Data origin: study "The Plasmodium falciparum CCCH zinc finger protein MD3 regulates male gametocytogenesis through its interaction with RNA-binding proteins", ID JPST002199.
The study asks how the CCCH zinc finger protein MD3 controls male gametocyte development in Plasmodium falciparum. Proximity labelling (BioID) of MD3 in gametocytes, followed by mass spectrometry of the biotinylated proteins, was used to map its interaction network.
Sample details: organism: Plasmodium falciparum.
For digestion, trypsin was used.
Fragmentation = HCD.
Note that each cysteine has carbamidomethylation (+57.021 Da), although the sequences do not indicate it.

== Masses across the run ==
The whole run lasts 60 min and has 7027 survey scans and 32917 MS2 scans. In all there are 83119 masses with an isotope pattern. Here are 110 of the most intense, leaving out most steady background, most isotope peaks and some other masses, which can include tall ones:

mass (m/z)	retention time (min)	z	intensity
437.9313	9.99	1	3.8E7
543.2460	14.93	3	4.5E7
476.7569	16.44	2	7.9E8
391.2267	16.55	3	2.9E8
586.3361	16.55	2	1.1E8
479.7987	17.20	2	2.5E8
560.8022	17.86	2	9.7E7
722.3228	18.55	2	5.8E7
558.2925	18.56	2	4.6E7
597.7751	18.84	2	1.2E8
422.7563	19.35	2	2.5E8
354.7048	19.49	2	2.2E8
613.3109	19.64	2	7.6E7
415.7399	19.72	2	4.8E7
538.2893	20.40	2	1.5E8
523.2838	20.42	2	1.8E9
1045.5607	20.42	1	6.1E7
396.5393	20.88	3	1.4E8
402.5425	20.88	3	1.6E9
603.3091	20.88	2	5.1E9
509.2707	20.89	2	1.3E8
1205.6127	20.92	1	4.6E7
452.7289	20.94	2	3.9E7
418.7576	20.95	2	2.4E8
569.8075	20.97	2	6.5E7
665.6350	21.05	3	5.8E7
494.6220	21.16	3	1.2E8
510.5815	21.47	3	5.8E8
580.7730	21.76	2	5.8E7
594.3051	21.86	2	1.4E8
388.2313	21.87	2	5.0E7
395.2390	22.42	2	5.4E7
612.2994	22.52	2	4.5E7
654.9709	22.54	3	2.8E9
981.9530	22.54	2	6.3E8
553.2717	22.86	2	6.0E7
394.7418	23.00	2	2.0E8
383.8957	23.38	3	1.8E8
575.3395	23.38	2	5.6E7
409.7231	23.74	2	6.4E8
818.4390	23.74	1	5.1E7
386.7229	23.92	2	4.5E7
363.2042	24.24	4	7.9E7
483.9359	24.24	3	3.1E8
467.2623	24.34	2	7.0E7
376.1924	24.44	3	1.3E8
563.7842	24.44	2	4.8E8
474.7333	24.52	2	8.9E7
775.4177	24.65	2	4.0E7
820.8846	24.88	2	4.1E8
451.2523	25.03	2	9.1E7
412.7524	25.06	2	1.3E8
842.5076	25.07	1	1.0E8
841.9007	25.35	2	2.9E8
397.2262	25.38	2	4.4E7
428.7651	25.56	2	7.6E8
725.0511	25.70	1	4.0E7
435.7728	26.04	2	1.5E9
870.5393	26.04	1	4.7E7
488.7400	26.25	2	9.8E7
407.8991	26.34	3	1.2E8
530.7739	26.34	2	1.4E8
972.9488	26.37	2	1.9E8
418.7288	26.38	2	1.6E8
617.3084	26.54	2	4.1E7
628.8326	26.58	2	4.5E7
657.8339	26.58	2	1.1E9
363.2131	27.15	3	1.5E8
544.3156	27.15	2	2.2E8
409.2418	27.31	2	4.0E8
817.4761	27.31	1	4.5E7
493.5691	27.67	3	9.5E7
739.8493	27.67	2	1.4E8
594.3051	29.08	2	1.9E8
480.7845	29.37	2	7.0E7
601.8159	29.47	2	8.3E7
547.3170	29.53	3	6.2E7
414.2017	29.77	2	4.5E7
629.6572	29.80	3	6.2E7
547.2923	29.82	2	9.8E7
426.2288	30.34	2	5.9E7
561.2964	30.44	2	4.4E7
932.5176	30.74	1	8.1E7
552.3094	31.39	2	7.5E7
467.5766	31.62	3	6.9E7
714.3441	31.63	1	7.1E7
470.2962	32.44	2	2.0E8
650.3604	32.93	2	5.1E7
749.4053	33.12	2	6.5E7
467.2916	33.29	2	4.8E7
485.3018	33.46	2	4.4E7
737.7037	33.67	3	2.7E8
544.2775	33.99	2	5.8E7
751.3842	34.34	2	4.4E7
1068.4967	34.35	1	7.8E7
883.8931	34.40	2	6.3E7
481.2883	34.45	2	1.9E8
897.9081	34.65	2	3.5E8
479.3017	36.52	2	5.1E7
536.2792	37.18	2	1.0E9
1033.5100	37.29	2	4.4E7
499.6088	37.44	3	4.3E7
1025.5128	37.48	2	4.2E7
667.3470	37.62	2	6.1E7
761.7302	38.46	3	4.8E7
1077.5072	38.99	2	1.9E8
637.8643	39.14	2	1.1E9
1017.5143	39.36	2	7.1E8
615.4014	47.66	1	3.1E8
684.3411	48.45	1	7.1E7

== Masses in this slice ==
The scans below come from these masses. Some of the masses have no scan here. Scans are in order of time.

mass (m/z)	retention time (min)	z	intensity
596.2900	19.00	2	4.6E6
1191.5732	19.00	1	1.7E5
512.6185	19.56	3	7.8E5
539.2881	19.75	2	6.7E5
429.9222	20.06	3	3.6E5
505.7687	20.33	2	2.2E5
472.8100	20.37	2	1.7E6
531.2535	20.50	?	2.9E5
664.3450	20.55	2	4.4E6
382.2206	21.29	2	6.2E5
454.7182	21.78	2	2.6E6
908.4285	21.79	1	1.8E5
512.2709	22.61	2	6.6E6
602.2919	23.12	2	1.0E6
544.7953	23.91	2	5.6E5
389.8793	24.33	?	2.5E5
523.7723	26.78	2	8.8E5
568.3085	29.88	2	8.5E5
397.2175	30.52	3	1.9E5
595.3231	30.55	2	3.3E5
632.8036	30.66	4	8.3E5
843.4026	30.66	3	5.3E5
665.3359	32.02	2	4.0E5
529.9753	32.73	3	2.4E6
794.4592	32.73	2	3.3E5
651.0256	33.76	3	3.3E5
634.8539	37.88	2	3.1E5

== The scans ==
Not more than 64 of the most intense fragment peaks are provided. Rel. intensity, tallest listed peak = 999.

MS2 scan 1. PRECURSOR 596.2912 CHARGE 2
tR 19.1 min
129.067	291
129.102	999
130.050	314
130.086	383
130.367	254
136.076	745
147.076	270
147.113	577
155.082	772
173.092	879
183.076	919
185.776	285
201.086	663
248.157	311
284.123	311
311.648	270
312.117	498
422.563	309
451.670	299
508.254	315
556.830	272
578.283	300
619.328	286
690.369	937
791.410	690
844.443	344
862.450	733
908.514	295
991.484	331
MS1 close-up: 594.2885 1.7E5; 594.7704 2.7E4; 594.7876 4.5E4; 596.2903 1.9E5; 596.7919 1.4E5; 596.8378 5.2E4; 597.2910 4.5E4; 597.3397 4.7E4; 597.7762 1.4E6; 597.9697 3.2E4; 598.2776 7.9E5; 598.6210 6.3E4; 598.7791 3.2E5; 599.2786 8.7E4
Ranking: {"EAEATATEELK": 0.99}
Explained peaks:
| m/z | ion |
|---|---|
| 147.113 | y1 +K |
| 619.328 | y5 |
| 690.369 | y6 +A |
| 791.410 | y7 +T |
| 862.450 | y8 +A |
| 991.484 | y9 +E |
| 201.086 | b2 +EA |
| 129.102 | y1-H2O |
| 130.086 | y1-NH3 |
| 844.443 | y8-H2O |
| 183.076 | b2-H2O |
| 312.117 | b3-H2O |
| 173.092 | a2 |

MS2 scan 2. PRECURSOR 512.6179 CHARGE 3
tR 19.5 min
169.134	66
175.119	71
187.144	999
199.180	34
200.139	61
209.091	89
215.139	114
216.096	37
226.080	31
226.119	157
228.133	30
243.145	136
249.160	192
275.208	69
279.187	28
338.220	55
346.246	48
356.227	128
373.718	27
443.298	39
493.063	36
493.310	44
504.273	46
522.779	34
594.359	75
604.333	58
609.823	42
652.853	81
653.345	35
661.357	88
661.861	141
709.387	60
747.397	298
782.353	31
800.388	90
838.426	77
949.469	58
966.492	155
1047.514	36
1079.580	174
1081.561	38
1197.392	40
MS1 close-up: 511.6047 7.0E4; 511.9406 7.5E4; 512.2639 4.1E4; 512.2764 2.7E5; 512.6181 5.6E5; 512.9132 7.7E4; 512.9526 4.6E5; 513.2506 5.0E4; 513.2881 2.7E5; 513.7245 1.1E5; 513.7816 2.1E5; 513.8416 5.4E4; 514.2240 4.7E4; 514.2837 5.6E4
Ranking: {"TINKIQEDTFAKK": 0.99}
Explained peaks:
| m/z | ion |
|---|---|
| 275.208 | y2 +KK |
| 346.246 | y3 +A |
| 493.310 | y4 +F |
| 594.359 | y5 +T |
| 709.387 | y6 +D |
| 838.426 | y7 +E |
| 966.492 | y8 +Q |
| 1079.580 | y9 +I |
| 604.333 | y10²⁺ +K |
| 661.357 | y11²⁺ +N |
| 215.139 | b2 +TI |
| 949.469 | y8-NH3 |
| 652.853 | y11-NH3²⁺ |
| 187.144 | a2 |
| 200.139 | AK internal |
| 228.133 | IN internal |
| 243.145 | NK internal |
| 356.227 | INK internal |
| 661.861 | y11²⁺+i |

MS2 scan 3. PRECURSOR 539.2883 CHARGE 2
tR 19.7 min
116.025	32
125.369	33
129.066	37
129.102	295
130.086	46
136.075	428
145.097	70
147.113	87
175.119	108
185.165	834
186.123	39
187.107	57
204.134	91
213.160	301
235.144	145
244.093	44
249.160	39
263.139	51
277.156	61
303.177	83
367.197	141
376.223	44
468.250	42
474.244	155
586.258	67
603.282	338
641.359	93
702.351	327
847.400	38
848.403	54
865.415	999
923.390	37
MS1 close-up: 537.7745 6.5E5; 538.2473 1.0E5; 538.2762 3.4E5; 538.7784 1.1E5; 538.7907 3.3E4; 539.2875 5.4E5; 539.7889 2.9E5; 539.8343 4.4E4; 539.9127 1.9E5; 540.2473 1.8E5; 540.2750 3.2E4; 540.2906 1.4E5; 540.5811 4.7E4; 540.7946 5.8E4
Ranking: {"VIYVENGQR": 0.99}
Explained peaks:
| m/z | ion |
|---|---|
| 175.119 | y1 +R |
| 303.177 | y2 +Q |
| 474.244 | y4 +NG |
| 603.282 | y5 +E |
| 702.351 | y6 +V |
| 865.415 | y7 +Y |
| 213.160 | b2 +VI |
| 376.223 | b3 +Y |
| 586.258 | y5-NH3 |
| 847.400 | y7-H2O |
| 185.165 | a2 |
| 235.144 | YV-CO internal |
| 244.093 | EN internal |
| 249.160 | IY-CO internal |
| 263.139 | YV internal |
| 277.156 | IY internal |
| 136.075 | imm. Y |

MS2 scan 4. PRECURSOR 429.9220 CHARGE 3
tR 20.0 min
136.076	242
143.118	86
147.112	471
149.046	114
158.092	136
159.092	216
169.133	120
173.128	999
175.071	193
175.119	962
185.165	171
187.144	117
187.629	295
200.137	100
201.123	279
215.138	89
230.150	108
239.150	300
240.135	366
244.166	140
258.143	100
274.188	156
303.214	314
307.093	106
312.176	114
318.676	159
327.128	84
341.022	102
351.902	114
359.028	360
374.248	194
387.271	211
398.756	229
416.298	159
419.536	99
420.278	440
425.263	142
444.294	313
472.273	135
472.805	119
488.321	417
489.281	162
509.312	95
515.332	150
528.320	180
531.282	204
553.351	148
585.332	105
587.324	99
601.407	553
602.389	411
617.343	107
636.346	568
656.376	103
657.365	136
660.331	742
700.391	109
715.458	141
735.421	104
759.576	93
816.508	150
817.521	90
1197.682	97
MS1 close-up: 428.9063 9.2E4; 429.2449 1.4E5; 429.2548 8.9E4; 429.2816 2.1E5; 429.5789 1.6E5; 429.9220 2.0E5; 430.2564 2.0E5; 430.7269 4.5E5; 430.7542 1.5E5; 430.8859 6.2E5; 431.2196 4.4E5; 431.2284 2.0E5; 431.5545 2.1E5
Ranking: {"TNQKTLWIKR": 0.99}
Explained peaks:
| m/z | ion |
|---|---|
| 175.119 | y1 +R |
| 303.214 | y2 +K |
| 416.298 | y3 +I |
| 715.458 | y5 +LW |
| 816.508 | y6 +T |
| 472.805 | y7²⁺ +K |
| 158.092 | y1-NH3 |
| 200.137 | y3-NH3²⁺ |
| 528.320 | y8-NH3²⁺ |
| 327.128 | b3-NH3 |
| 159.092 | imm. W |

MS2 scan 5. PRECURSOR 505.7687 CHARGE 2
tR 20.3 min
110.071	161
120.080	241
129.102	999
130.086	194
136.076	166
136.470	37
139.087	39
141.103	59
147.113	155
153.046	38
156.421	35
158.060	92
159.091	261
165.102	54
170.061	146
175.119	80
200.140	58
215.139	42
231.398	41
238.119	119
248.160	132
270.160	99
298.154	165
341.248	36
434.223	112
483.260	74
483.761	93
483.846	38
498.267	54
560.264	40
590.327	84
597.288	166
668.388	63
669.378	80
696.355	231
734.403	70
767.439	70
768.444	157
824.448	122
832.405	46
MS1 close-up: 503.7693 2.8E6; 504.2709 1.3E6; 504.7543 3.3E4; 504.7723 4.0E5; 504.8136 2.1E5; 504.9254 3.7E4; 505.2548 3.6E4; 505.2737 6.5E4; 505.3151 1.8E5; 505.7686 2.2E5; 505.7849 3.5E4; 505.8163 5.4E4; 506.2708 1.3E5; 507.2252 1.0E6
Ranking: {"WKVYGETK": 0.99}
Explained peaks:
| m/z | ion |
|---|---|
| 147.113 | y1 +K |
| 248.160 | y2 +T |
| 434.223 | y4 +GE |
| 597.288 | y5 +Y |
| 696.355 | y6 +V |
| 824.448 | y7 +K |
| 129.102 | y1-H2O |
| 130.086 | y1-NH3 |
| 298.154 | b2-NH3 |
| 136.076 | imm. Y |
| 159.091 | imm. W |

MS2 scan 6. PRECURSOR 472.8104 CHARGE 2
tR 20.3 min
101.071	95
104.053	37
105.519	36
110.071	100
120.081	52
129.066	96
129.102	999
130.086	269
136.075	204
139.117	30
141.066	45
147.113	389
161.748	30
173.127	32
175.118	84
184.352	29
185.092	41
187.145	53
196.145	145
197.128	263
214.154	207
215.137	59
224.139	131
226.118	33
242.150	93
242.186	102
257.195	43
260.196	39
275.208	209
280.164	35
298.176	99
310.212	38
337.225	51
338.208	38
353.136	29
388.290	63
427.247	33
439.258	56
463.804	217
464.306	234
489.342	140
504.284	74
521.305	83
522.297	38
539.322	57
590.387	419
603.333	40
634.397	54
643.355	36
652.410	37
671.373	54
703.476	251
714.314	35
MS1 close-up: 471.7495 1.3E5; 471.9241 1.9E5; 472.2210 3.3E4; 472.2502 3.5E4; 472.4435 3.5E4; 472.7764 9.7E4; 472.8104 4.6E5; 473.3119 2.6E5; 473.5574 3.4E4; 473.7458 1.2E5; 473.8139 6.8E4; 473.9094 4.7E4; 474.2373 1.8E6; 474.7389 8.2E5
Ranking: {"QLITTIKK": 0.99}
Explained peaks:
| m/z | ion |
|---|---|
| 147.113 | y1 +K |
| 275.208 | y2 +K |
| 388.290 | y3 +I |
| 489.342 | y4 +T |
| 590.387 | y5 +T |
| 703.476 | y6 +I |
| 242.150 | b2 +QL |
| 129.102 | y1-H2O |
| 130.086 | y1-NH3 |
| 257.195 | y2-H2O |
| 224.139 | b2-H2O |
| 337.225 | b3-H2O |
| 338.208 | b3-NH3 |
| 439.258 | b4-NH3 |
| 539.322 | b5-H2O |
| 652.410 | b6-H2O |
| 101.071 | a1 |
| 214.154 | a2 |
| 463.804 | p-H2O²⁺ |
| 242.186 | IK internal |
| 464.306 | p-H2O²⁺+i |

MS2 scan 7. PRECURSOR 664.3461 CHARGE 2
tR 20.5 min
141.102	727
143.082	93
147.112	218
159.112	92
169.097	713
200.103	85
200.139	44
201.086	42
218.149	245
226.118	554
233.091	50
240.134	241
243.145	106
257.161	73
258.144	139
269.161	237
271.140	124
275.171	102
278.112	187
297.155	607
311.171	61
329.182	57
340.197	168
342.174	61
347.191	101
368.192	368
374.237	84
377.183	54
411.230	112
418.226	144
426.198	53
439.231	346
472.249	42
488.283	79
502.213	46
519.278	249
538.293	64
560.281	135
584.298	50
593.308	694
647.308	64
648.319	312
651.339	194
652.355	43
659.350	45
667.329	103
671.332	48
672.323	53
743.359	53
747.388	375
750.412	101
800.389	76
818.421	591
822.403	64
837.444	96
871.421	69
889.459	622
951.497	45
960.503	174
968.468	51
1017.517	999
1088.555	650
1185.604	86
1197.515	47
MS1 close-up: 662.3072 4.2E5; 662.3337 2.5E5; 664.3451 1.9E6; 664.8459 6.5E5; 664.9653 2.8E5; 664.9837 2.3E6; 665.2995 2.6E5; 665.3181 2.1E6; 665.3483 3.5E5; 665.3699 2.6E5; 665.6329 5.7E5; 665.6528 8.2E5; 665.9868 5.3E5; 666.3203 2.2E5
Ranking: {"AAPAGAAAVETAEAK": 0.99}
Explained peaks:
| m/z | ion |
|---|---|
| 147.112 | y1 +K |
| 218.149 | y2 +A |
| 347.191 | y3 +E |
| 418.226 | y4 +A |
| 519.278 | y5 +T |
| 648.319 | y6 +E |
| 747.388 | y7 +V |
| 818.421 | y8 +A |
| 889.459 | y9 +A |
| 960.503 | y10 +A |
| 1017.517 | y11 +G |
| 1088.555 | y12 +A |
| 1185.604 | y13 +P |
| 593.308 | y13²⁺ |
| 143.082 | b2 +AA |
| 240.134 | b3 +P |
| 311.171 | b4 +A |
| 368.192 | b5 +G |
| 439.231 | b6 +A |
| 200.139 | y2-H2O |
| 329.182 | y3-H2O |
| 584.298 | y13-H2O²⁺ |
| 340.197 | a5 |
| 141.102 | AP-CO internal |
| 169.097 | AP internal |
| 200.103 | AGA internal |
| 201.086 | AE internal |
| 226.118 | PAG internal |
| 271.140 | AGAA internal |
| 297.155 | APAG internal |

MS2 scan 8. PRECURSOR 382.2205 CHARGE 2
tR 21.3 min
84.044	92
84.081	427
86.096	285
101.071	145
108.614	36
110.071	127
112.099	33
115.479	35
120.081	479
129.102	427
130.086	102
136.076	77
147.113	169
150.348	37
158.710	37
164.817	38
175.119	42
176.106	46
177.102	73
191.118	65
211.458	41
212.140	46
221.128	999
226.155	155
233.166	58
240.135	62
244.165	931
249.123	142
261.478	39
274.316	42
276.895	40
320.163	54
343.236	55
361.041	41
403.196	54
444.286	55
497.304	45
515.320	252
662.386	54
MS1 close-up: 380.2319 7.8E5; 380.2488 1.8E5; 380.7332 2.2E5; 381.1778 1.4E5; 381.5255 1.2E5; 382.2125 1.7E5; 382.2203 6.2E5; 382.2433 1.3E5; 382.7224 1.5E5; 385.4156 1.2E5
Ranking: {"TFATVPK": 0.99}
Explained peaks:
| m/z | ion |
|---|---|
| 147.113 | y1 +K |
| 244.165 | y2 +P |
| 343.236 | y3 +V |
| 444.286 | y4 +T |
| 515.320 | y5 +A |
| 662.386 | y6 +F |
| 249.123 | b2 +TF |
| 320.163 | b3 +A |
| 129.102 | y1-H2O |
| 130.086 | y1-NH3 |
| 226.155 | y2-H2O |
| 497.304 | y5-H2O |
| 403.196 | b4-H2O |
| 221.128 | a2 |
| 84.081 | imm. K-NH3 |
| 120.081 | imm. F |

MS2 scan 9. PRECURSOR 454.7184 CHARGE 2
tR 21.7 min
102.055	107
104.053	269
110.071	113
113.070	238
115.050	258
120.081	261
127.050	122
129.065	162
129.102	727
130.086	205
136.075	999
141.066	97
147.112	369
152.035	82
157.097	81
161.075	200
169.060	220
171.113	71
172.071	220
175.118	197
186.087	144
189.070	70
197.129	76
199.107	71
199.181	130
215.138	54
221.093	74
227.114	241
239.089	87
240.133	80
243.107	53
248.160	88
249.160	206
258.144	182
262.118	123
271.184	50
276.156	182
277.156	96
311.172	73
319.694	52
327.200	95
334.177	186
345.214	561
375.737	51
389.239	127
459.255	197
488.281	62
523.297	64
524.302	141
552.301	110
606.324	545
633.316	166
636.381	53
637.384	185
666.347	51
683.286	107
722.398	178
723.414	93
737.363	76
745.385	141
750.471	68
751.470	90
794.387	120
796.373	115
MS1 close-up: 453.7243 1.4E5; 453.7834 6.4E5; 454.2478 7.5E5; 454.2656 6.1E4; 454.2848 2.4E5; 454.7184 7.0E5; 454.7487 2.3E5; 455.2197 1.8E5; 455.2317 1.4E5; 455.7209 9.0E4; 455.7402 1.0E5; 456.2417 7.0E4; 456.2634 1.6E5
Ranking: {"GGGMFNPTK": 0.99}
Explained peaks:
| m/z | ion |
|---|---|
| 147.112 | y1 +K |
| 248.160 | y2 +T |
| 345.214 | y3 +P |
| 459.255 | y4 +N |
| 606.324 | y5 +F |
| 737.363 | y6 +M |
| 794.387 | y7 +G |
| 115.050 | b2 +GG |
| 172.071 | b3 +G |
| 129.102 | y1-H2O |
| 130.086 | y1-NH3 |
| 327.200 | y3-H2O |
| 104.053 | imm. M |
| 120.081 | imm. F |

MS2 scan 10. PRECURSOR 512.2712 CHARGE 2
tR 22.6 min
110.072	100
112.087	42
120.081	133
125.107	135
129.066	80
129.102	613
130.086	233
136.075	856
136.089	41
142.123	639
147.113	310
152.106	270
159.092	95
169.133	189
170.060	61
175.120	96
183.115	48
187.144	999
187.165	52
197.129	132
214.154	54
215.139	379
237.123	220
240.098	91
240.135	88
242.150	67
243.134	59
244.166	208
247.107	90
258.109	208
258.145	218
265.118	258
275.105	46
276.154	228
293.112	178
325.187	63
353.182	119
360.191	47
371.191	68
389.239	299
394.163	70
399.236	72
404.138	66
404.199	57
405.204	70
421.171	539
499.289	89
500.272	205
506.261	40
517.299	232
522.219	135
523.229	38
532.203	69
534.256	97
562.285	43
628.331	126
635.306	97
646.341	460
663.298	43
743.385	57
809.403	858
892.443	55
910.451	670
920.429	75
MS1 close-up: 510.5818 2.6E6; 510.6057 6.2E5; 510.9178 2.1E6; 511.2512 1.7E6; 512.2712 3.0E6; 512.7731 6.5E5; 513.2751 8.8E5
Ranking: {"LTYEQIEK": 0.99}
Explained peaks:
| m/z | ion |
|---|---|
| 147.113 | y1 +K |
| 276.154 | y2 +E |
| 389.239 | y3 +I |
| 517.299 | y4 +Q |
| 646.341 | y5 +E |
| 809.403 | y6 +Y |
| 405.204 | y6²⁺ |
| 910.451 | y7 +T |
| 215.139 | b2 +LT |
| 635.306 | b5 +YEQ |
| 129.102 | y1-H2O |
| 130.086 | y1-NH3 |
| 258.145 | y2-H2O |
| 499.289 | y4-H2O |
| 500.272 | y4-NH3 |
| 628.331 | y5-H2O |
| 892.443 | y7-H2O |
| 197.129 | b2-H2O |
| 360.191 | b3-H2O |
| 187.144 | a2 |
| 214.154 | QI-CO internal |
| 237.123 | TY-CO internal |
| 240.098 | EQ-H2O internal |
| 242.150 | QI internal |
| 243.134 | IE internal |
| 247.107 | TY-H2O internal |
| 258.109 | EQ internal |
| 265.118 | TY internal |
| 293.112 | YE internal |
| 353.182 | EQI-H2O internal |
| 371.191 | EQI internal |
| 394.163 | TYE internal |
| 421.171 | YEQ internal |
| 522.219 | TYEQ internal |
| 534.256 | YEQI internal |
| 136.075 | imm. Y |

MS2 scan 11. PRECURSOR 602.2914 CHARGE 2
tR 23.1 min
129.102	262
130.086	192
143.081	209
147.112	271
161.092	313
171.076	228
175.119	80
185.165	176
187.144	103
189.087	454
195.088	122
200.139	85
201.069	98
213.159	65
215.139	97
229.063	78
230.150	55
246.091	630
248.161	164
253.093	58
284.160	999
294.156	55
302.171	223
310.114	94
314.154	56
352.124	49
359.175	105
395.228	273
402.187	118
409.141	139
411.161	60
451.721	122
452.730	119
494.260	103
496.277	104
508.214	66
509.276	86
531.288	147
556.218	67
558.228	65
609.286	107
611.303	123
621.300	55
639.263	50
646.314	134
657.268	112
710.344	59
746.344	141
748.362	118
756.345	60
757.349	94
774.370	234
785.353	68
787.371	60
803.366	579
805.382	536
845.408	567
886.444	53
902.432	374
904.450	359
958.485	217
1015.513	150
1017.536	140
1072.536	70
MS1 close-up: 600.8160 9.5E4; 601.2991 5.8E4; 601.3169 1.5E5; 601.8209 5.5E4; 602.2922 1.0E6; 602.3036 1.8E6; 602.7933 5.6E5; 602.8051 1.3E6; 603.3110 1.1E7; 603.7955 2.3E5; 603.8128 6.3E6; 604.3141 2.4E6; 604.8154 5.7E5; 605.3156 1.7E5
Ranking: {"MNIAQDEINR": 0.99}
Explained peaks:
| m/z | ion |
|---|---|
| 175.119 | y1 +R |
| 531.288 | y4 +EIN |
| 646.314 | y5 +D |
| 774.370 | y6 +Q |
| 845.408 | y7 +A |
| 958.485 | y8 +I |
| 1072.536 | y9 +N |
| 246.091 | b2 +MN |
| 359.175 | b3 +I |
| 757.349 | y6-NH3 |
| 229.063 | b2-NH3 |

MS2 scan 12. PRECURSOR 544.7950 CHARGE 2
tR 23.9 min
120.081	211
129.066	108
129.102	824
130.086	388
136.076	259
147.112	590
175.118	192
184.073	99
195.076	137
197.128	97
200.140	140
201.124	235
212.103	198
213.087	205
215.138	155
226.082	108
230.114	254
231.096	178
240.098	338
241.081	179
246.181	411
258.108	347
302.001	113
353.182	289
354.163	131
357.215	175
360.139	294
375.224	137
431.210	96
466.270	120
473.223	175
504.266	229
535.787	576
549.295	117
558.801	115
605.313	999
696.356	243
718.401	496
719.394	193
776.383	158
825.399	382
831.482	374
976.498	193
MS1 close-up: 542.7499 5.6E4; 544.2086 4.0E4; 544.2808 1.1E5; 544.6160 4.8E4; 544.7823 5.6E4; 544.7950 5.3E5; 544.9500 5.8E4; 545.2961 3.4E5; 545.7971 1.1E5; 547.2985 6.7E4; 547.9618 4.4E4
Ranking: {"QEIITEEVK": 0.99}
Explained peaks:
| m/z | ion |
|---|---|
| 147.112 | y1 +K |
| 246.181 | y2 +V |
| 375.224 | y3 +E |
| 504.266 | y4 +E |
| 605.313 | y5 +T |
| 718.401 | y6 +I |
| 831.482 | y7 +I |
| 258.108 | b2 +QE |
| 129.102 | y1-H2O |
| 130.086 | y1-NH3 |
| 357.215 | y3-H2O |
| 240.098 | b2-H2O |
| 241.081 | b2-NH3 |
| 353.182 | b3-H2O |
| 354.163 | b3-NH3 |
| 466.270 | b4-H2O |
| 696.356 | b6-H2O |
| 825.399 | b7-H2O |
| 230.114 | a2 |
| 535.787 | p-H2O²⁺ |
| 197.128 | IT-H2O internal |
| 213.087 | TE-H2O internal |
| 215.138 | IT internal |
| 231.096 | TE internal |
| 360.139 | TEE internal |
| 473.223 | ITEE internal |

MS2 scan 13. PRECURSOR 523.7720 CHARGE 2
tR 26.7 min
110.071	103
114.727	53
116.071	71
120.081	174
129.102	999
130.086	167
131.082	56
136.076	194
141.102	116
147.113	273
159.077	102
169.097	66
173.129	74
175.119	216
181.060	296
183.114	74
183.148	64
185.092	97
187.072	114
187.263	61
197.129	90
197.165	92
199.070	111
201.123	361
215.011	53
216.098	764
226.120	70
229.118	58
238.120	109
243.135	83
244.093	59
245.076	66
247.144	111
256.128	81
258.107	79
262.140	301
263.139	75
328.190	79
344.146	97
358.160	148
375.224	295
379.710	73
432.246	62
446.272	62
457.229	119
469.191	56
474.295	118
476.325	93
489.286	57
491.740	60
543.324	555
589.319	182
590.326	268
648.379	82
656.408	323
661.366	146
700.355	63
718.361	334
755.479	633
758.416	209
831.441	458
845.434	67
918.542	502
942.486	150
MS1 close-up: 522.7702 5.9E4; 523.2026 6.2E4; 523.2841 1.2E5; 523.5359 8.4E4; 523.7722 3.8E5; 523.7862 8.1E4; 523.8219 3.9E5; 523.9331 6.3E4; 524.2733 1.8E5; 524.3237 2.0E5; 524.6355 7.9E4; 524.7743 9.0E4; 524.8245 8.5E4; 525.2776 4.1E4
Ranking: {"SQIEDVLDK": 0.99}
Explained peaks:
| m/z | ion |
|---|---|
| 147.113 | y1 +K |
| 262.140 | y2 +D |
| 375.224 | y3 +L |
| 474.295 | y4 +V |
| 589.319 | y5 +D |
| 718.361 | y6 +E |
| 831.441 | y7 +I |
| 216.098 | b2 +SQ |
| 129.102 | y1-H2O |
| 130.086 | y1-NH3 |
| 700.355 | y6-H2O |
| 942.486 | y8-NH3 |
| 199.070 | b2-NH3 |
| 344.146 | EDV internal |
| 358.160 | IED internal |
| 457.229 | IEDV internal |

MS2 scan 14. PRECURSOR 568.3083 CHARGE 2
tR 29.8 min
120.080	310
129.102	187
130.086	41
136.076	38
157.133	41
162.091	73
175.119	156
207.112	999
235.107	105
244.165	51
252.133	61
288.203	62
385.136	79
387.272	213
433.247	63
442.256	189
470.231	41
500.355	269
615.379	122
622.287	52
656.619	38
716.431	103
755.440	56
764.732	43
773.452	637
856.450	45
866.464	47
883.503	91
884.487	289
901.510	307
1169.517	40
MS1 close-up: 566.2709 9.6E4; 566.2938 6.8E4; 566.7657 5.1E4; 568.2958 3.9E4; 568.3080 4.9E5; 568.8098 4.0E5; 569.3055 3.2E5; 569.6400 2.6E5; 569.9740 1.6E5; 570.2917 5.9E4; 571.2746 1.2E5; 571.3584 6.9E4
Ranking: {"SFQGTDIVIR": 0.99}
Explained peaks:
| m/z | ion |
|---|---|
| 175.119 | y1 +R |
| 288.203 | y2 +I |
| 387.272 | y3 +V |
| 500.355 | y4 +I |
| 615.379 | y5 +D |
| 716.431 | y6 +T |
| 773.452 | y7 +G |
| 901.510 | y8 +Q |
| 235.107 | b2 +SF |
| 755.440 | y7-H2O |
| 883.503 | y8-H2O |
| 884.487 | y8-NH3 |
| 442.256 | y8-H2O²⁺ |
| 207.112 | a2 |
| 120.080 | imm. F |

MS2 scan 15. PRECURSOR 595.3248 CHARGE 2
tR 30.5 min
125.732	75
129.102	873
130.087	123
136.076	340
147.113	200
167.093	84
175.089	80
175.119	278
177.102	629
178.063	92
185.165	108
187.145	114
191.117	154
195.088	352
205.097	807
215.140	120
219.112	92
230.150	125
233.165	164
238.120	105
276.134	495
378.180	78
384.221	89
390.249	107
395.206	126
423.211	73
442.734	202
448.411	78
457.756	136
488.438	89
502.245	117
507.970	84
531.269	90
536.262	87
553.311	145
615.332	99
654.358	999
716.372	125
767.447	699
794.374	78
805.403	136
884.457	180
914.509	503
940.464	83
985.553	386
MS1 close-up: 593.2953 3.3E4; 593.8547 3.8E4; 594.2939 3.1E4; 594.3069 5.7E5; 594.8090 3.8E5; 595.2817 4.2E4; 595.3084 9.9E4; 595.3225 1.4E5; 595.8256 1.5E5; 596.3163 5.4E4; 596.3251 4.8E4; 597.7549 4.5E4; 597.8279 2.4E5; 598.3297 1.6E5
Ranking: {"GFAFITYSKR": 0.90}
Explained peaks:
| m/z | ion |
|---|---|
| 175.119 | y1 +R |
| 390.249 | y3 +SK |
| 553.311 | y4 +Y |
| 654.358 | y5 +T |
| 767.447 | y6 +I |
| 384.221 | y6²⁺ |
| 914.509 | y7 +F |
| 457.756 | y7²⁺ |
| 985.553 | y8 +A |
| 205.097 | b2 +GF |
| 276.134 | b3 +A |
| 423.211 | b4 +F |
| 177.102 | a2 |
| 395.206 | a4 |
| 187.145 | IT-CO internal |
| 191.117 | FA-CO internal |
| 215.140 | IT internal |
| 219.112 | FA internal |
| 136.076 | imm. Y |

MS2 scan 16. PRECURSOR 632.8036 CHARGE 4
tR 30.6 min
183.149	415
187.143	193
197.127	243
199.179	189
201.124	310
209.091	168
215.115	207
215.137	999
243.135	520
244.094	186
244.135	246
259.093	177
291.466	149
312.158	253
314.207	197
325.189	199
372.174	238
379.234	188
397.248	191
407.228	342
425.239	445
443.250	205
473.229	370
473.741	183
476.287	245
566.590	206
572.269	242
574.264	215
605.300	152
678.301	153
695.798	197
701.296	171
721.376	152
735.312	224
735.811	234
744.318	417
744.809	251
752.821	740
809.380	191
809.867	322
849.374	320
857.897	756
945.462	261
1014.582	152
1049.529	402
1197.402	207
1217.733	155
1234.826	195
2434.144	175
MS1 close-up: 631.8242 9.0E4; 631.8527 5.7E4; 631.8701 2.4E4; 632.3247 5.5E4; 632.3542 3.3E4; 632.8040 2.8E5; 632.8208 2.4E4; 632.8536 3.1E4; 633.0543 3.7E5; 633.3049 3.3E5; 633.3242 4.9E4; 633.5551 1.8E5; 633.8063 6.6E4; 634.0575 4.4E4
Ranking: {"EISLLEEPLNENSDSHNMSNKK": 0.90}
Explained peaks:
| m/z | ion |
|---|---|
| 476.287 | y4 |
| 721.376 | y6 +NM |
| 945.462 | y8 +SH |
| 473.229 | y8²⁺ |
| 574.264 | y10²⁺ +SD |
| 695.798 | y12²⁺ +EN |
| 752.821 | y13²⁺ +N |
| 809.380 | y14²⁺ +L |
| 857.897 | y15²⁺ +P |
| 572.269 | y15³⁺ |
| 243.135 | b2 +EI |
| 443.250 | b4 +SL |
| 744.318 | y13-NH3²⁺ |
| 849.374 | y15-NH3²⁺ |
| 312.158 | b3-H2O |
| 425.239 | b4-H2O |
| 215.137 | a2 |
| 201.124 | IS internal |
| 244.094 | NE internal |
| 259.093 | EE internal |
| 314.207 | ISL internal |
| 325.189 | PLN internal |

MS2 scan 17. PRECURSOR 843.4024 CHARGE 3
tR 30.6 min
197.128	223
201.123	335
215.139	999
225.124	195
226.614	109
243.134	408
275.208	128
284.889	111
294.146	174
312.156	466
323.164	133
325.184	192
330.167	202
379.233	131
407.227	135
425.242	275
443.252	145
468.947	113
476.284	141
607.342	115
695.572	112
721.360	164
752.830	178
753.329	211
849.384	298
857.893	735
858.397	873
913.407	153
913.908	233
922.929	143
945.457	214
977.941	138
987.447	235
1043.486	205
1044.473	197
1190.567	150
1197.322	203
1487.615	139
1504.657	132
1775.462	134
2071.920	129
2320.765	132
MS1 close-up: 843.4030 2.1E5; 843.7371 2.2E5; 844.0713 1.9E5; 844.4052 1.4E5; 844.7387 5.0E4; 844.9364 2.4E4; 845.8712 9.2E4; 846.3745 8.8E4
The same neutral mass as scan 16, at another charge and at about the same time. The peaks in common include that scan's b2, b4, y4, y6, y8, y13²⁺ and y15²⁺.
Ranking: {"EISLLEEPLNENSDSHNMSNKK": 0.90}
Explained peaks:
| m/z | ion |
|---|---|
| 275.208 | y2 +KK |
| 476.284 | y4 +SN |
| 721.360 | y6 +NM |
| 945.457 | y8 +SH |
| 1504.657 | y13 |
| 752.830 | y13²⁺ |
| 857.893 | y15²⁺ +PL |
| 1043.486 | y18²⁺ +LEE |
| 243.134 | b2 +EI |
| 330.167 | b3 +S |
| 443.252 | b4 +L |
| 1487.615 | y13-NH3 |
| 849.384 | y15-NH3²⁺ |
| 913.407 | y16-H2O²⁺ |
| 913.908 | y16-NH3²⁺ |
| 977.941 | y17-H2O²⁺ |
| 225.124 | b2-H2O |
| 312.156 | b3-H2O |
| 425.242 | b4-H2O |
| 215.139 | a2 |
| 201.123 | IS internal |
| 753.329 | y13²⁺+i |
| 858.397 | y15²⁺+i |

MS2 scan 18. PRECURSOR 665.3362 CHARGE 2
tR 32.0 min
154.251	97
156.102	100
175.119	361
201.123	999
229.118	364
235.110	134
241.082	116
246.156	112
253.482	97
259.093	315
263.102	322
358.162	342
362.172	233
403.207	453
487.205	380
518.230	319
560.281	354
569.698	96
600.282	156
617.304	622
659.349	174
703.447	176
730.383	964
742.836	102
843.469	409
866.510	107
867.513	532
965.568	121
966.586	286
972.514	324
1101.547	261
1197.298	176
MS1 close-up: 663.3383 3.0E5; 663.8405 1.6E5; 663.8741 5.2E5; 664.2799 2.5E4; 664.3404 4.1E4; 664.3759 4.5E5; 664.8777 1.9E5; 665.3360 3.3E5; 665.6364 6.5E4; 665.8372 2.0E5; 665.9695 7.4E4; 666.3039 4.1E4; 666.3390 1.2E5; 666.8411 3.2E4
Ranking: {"DIEEIIVDNNR": 0.99}
Explained peaks:
| m/z | ion |
|---|---|
| 175.119 | y1 +R |
| 403.207 | y3 +NN |
| 518.230 | y4 +D |
| 617.304 | y5 +V |
| 730.383 | y6 +I |
| 843.469 | y7 +I |
| 972.514 | y8 +E |
| 1101.547 | y9 +E |
| 229.118 | b2 +DI |
| 358.162 | b3 +E |
| 487.205 | b4 +E |
| 600.282 | b5 +I |
| 201.123 | a2 |
| 241.082 | EE-H2O internal |
| 259.093 | EE internal |

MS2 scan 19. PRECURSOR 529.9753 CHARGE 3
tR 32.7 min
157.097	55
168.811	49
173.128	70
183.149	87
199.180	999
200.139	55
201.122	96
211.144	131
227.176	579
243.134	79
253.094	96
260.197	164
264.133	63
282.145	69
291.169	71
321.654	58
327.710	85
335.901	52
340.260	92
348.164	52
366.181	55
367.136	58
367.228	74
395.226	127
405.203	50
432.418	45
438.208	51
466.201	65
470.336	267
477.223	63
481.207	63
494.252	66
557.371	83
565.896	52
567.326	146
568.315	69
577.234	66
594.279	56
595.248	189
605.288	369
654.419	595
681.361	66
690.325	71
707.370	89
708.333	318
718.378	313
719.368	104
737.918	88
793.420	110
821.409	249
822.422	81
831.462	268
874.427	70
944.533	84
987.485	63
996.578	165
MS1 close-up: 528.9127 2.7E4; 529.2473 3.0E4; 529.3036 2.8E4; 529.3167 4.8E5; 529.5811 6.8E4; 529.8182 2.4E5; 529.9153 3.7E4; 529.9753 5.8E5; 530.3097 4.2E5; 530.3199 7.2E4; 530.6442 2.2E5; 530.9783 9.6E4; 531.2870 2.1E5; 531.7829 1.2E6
Ranking: {"IIEVHDNIPSPIIK": 0.99}
Explained peaks:
| m/z | ion |
|---|---|
| 260.197 | y2 +IK |
| 470.336 | y4 +PI |
| 557.371 | y5 +S |
| 654.419 | y6 +P |
| 327.710 | y6²⁺ |
| 996.578 | y9 +DNI |
| 567.326 | y10²⁺ +H |
| 737.918 | y13²⁺ +IEV |
| 227.176 | b2 +II |
| 707.370 | b6 |
| 821.409 | b7 +N |
| 199.180 | a2 |
| 793.420 | a7 |
| 183.149 | IP-CO internal |
| 211.144 | IP internal |
| 243.134 | IE internal |
| 253.094 | HD internal |
| 264.133 | PSP-H2O internal |
| 282.145 | PSP internal |
| 367.136 | HDN internal |
| 481.207 | EVHD internal |

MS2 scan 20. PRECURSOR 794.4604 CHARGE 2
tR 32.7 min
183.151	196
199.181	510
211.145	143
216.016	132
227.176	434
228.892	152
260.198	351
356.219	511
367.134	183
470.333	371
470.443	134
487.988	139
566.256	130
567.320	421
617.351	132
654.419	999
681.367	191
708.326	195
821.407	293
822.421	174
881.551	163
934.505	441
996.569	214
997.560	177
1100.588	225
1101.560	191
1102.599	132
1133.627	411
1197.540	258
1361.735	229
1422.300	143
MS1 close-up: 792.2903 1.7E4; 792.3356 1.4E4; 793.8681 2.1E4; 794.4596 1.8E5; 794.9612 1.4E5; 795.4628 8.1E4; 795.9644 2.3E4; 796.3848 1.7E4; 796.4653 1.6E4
Same neutral mass as scan 19, in a different charge state and at about the same time. Recurring here: scan 19's b2, b7, y2, y4, y6, y9 and y10²⁺.
Ranking: {"IIEVHDNIPSPIIK": 0.99}
Explained peaks:
| m/z | ion |
|---|---|
| 260.198 | y2 +IK |
| 470.333 | y4 +PI |
| 654.419 | y6 +PS |
| 881.551 | y8 +NI |
| 996.569 | y9 +D |
| 1133.627 | y10 +H |
| 567.320 | y10²⁺ |
| 1361.735 | y12 +EV |
| 681.367 | y12²⁺ |
| 227.176 | b2 +II |
| 356.219 | b3 +E |
| 821.407 | b7 |
| 934.505 | b8 +I |
| 1100.588 | b10-H2O |
| 1101.560 | b10-NH3 |
| 199.181 | a2 |
| 183.151 | IP-CO internal |
| 211.145 | IP internal |
| 367.134 | HDN internal |

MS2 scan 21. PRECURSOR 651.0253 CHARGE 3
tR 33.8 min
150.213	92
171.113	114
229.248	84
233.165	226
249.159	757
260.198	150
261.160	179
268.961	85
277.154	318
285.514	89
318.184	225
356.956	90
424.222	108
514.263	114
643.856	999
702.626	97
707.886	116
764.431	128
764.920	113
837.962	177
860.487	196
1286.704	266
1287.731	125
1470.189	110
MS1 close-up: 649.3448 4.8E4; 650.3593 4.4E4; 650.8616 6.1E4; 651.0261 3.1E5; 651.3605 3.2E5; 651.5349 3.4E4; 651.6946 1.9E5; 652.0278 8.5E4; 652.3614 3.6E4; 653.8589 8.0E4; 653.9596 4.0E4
Ranking: {"YIFLGAPGSGKGTQSLNLK": 0.90}
Explained peaks:
| m/z | ion |
|---|---|
| 260.198 | y2 +LK |
| 860.487 | y8 |
| 1286.704 | y13 |
| 643.856 | y13²⁺ |
| 707.886 | y15²⁺ +GA |
| 764.431 | y16²⁺ +L |
| 837.962 | y17²⁺ +F |
| 277.154 | b2 +YI |
| 424.222 | b3 +F |
| 249.159 | a2 |
| 171.113 | LG internal |
| 233.165 | IF-CO internal |
| 261.160 | IF internal |
| 318.184 | FLG internal |

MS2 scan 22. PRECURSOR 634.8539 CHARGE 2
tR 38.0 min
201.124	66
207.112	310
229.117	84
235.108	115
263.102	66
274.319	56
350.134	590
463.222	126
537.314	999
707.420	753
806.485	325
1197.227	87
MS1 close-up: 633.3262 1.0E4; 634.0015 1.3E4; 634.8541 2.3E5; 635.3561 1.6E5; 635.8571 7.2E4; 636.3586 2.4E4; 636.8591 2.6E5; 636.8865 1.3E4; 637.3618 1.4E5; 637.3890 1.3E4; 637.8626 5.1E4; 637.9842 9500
Ranking: {"SFDLVGIPPAPR": 0.90}
Explained peaks:
| m/z | ion |
|---|---|
| 537.314 | y5 |
| 707.420 | y7 +GI |
| 806.485 | y8 +V |
| 235.108 | b2 +SF |
| 350.134 | b3 +D |
| 463.222 | b4 +L |
| 207.112 | a2 |
| 201.124 | DL-CO internal |
| 229.117 | DL internal |
| 263.102 | FD internal |

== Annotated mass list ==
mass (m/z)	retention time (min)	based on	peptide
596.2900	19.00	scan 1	EAEATATEELK
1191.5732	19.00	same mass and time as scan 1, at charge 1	EAEATATEELK
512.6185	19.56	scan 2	TINKIQEDTFAKK
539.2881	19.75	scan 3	VIYVENGQR
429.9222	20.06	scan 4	TNQKTLWIKR
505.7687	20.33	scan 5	WKVYGETK
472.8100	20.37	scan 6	QLITTIKK
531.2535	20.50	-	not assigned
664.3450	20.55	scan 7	AAPAGAAAVETAEAK
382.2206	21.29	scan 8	TFATVPK
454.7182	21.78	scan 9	GGGMFNPTK
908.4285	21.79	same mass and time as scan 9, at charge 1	GGGMFNPTK
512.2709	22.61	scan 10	LTYEQIEK
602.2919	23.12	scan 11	MNIAQDEINR
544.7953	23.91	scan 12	QEIITEEVK
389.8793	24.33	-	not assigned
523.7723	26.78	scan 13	SQIEDVLDK
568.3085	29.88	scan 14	SFQGTDIVIR
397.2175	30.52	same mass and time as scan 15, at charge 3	GFAFITYSKR
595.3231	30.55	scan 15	GFAFITYSKR
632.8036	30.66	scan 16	EISLLEEPLNENSDSHNMSNKK
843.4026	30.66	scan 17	EISLLEEPLNENSDSHNMSNKK
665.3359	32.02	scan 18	DIEEIIVDNNR
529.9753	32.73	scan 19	IIEVHDNIPSPIIK
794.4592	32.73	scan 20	IIEVHDNIPSPIIK
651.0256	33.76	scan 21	YIFLGAPGSGKGTQSLNLK
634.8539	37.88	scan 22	SFDLVGIPPAPR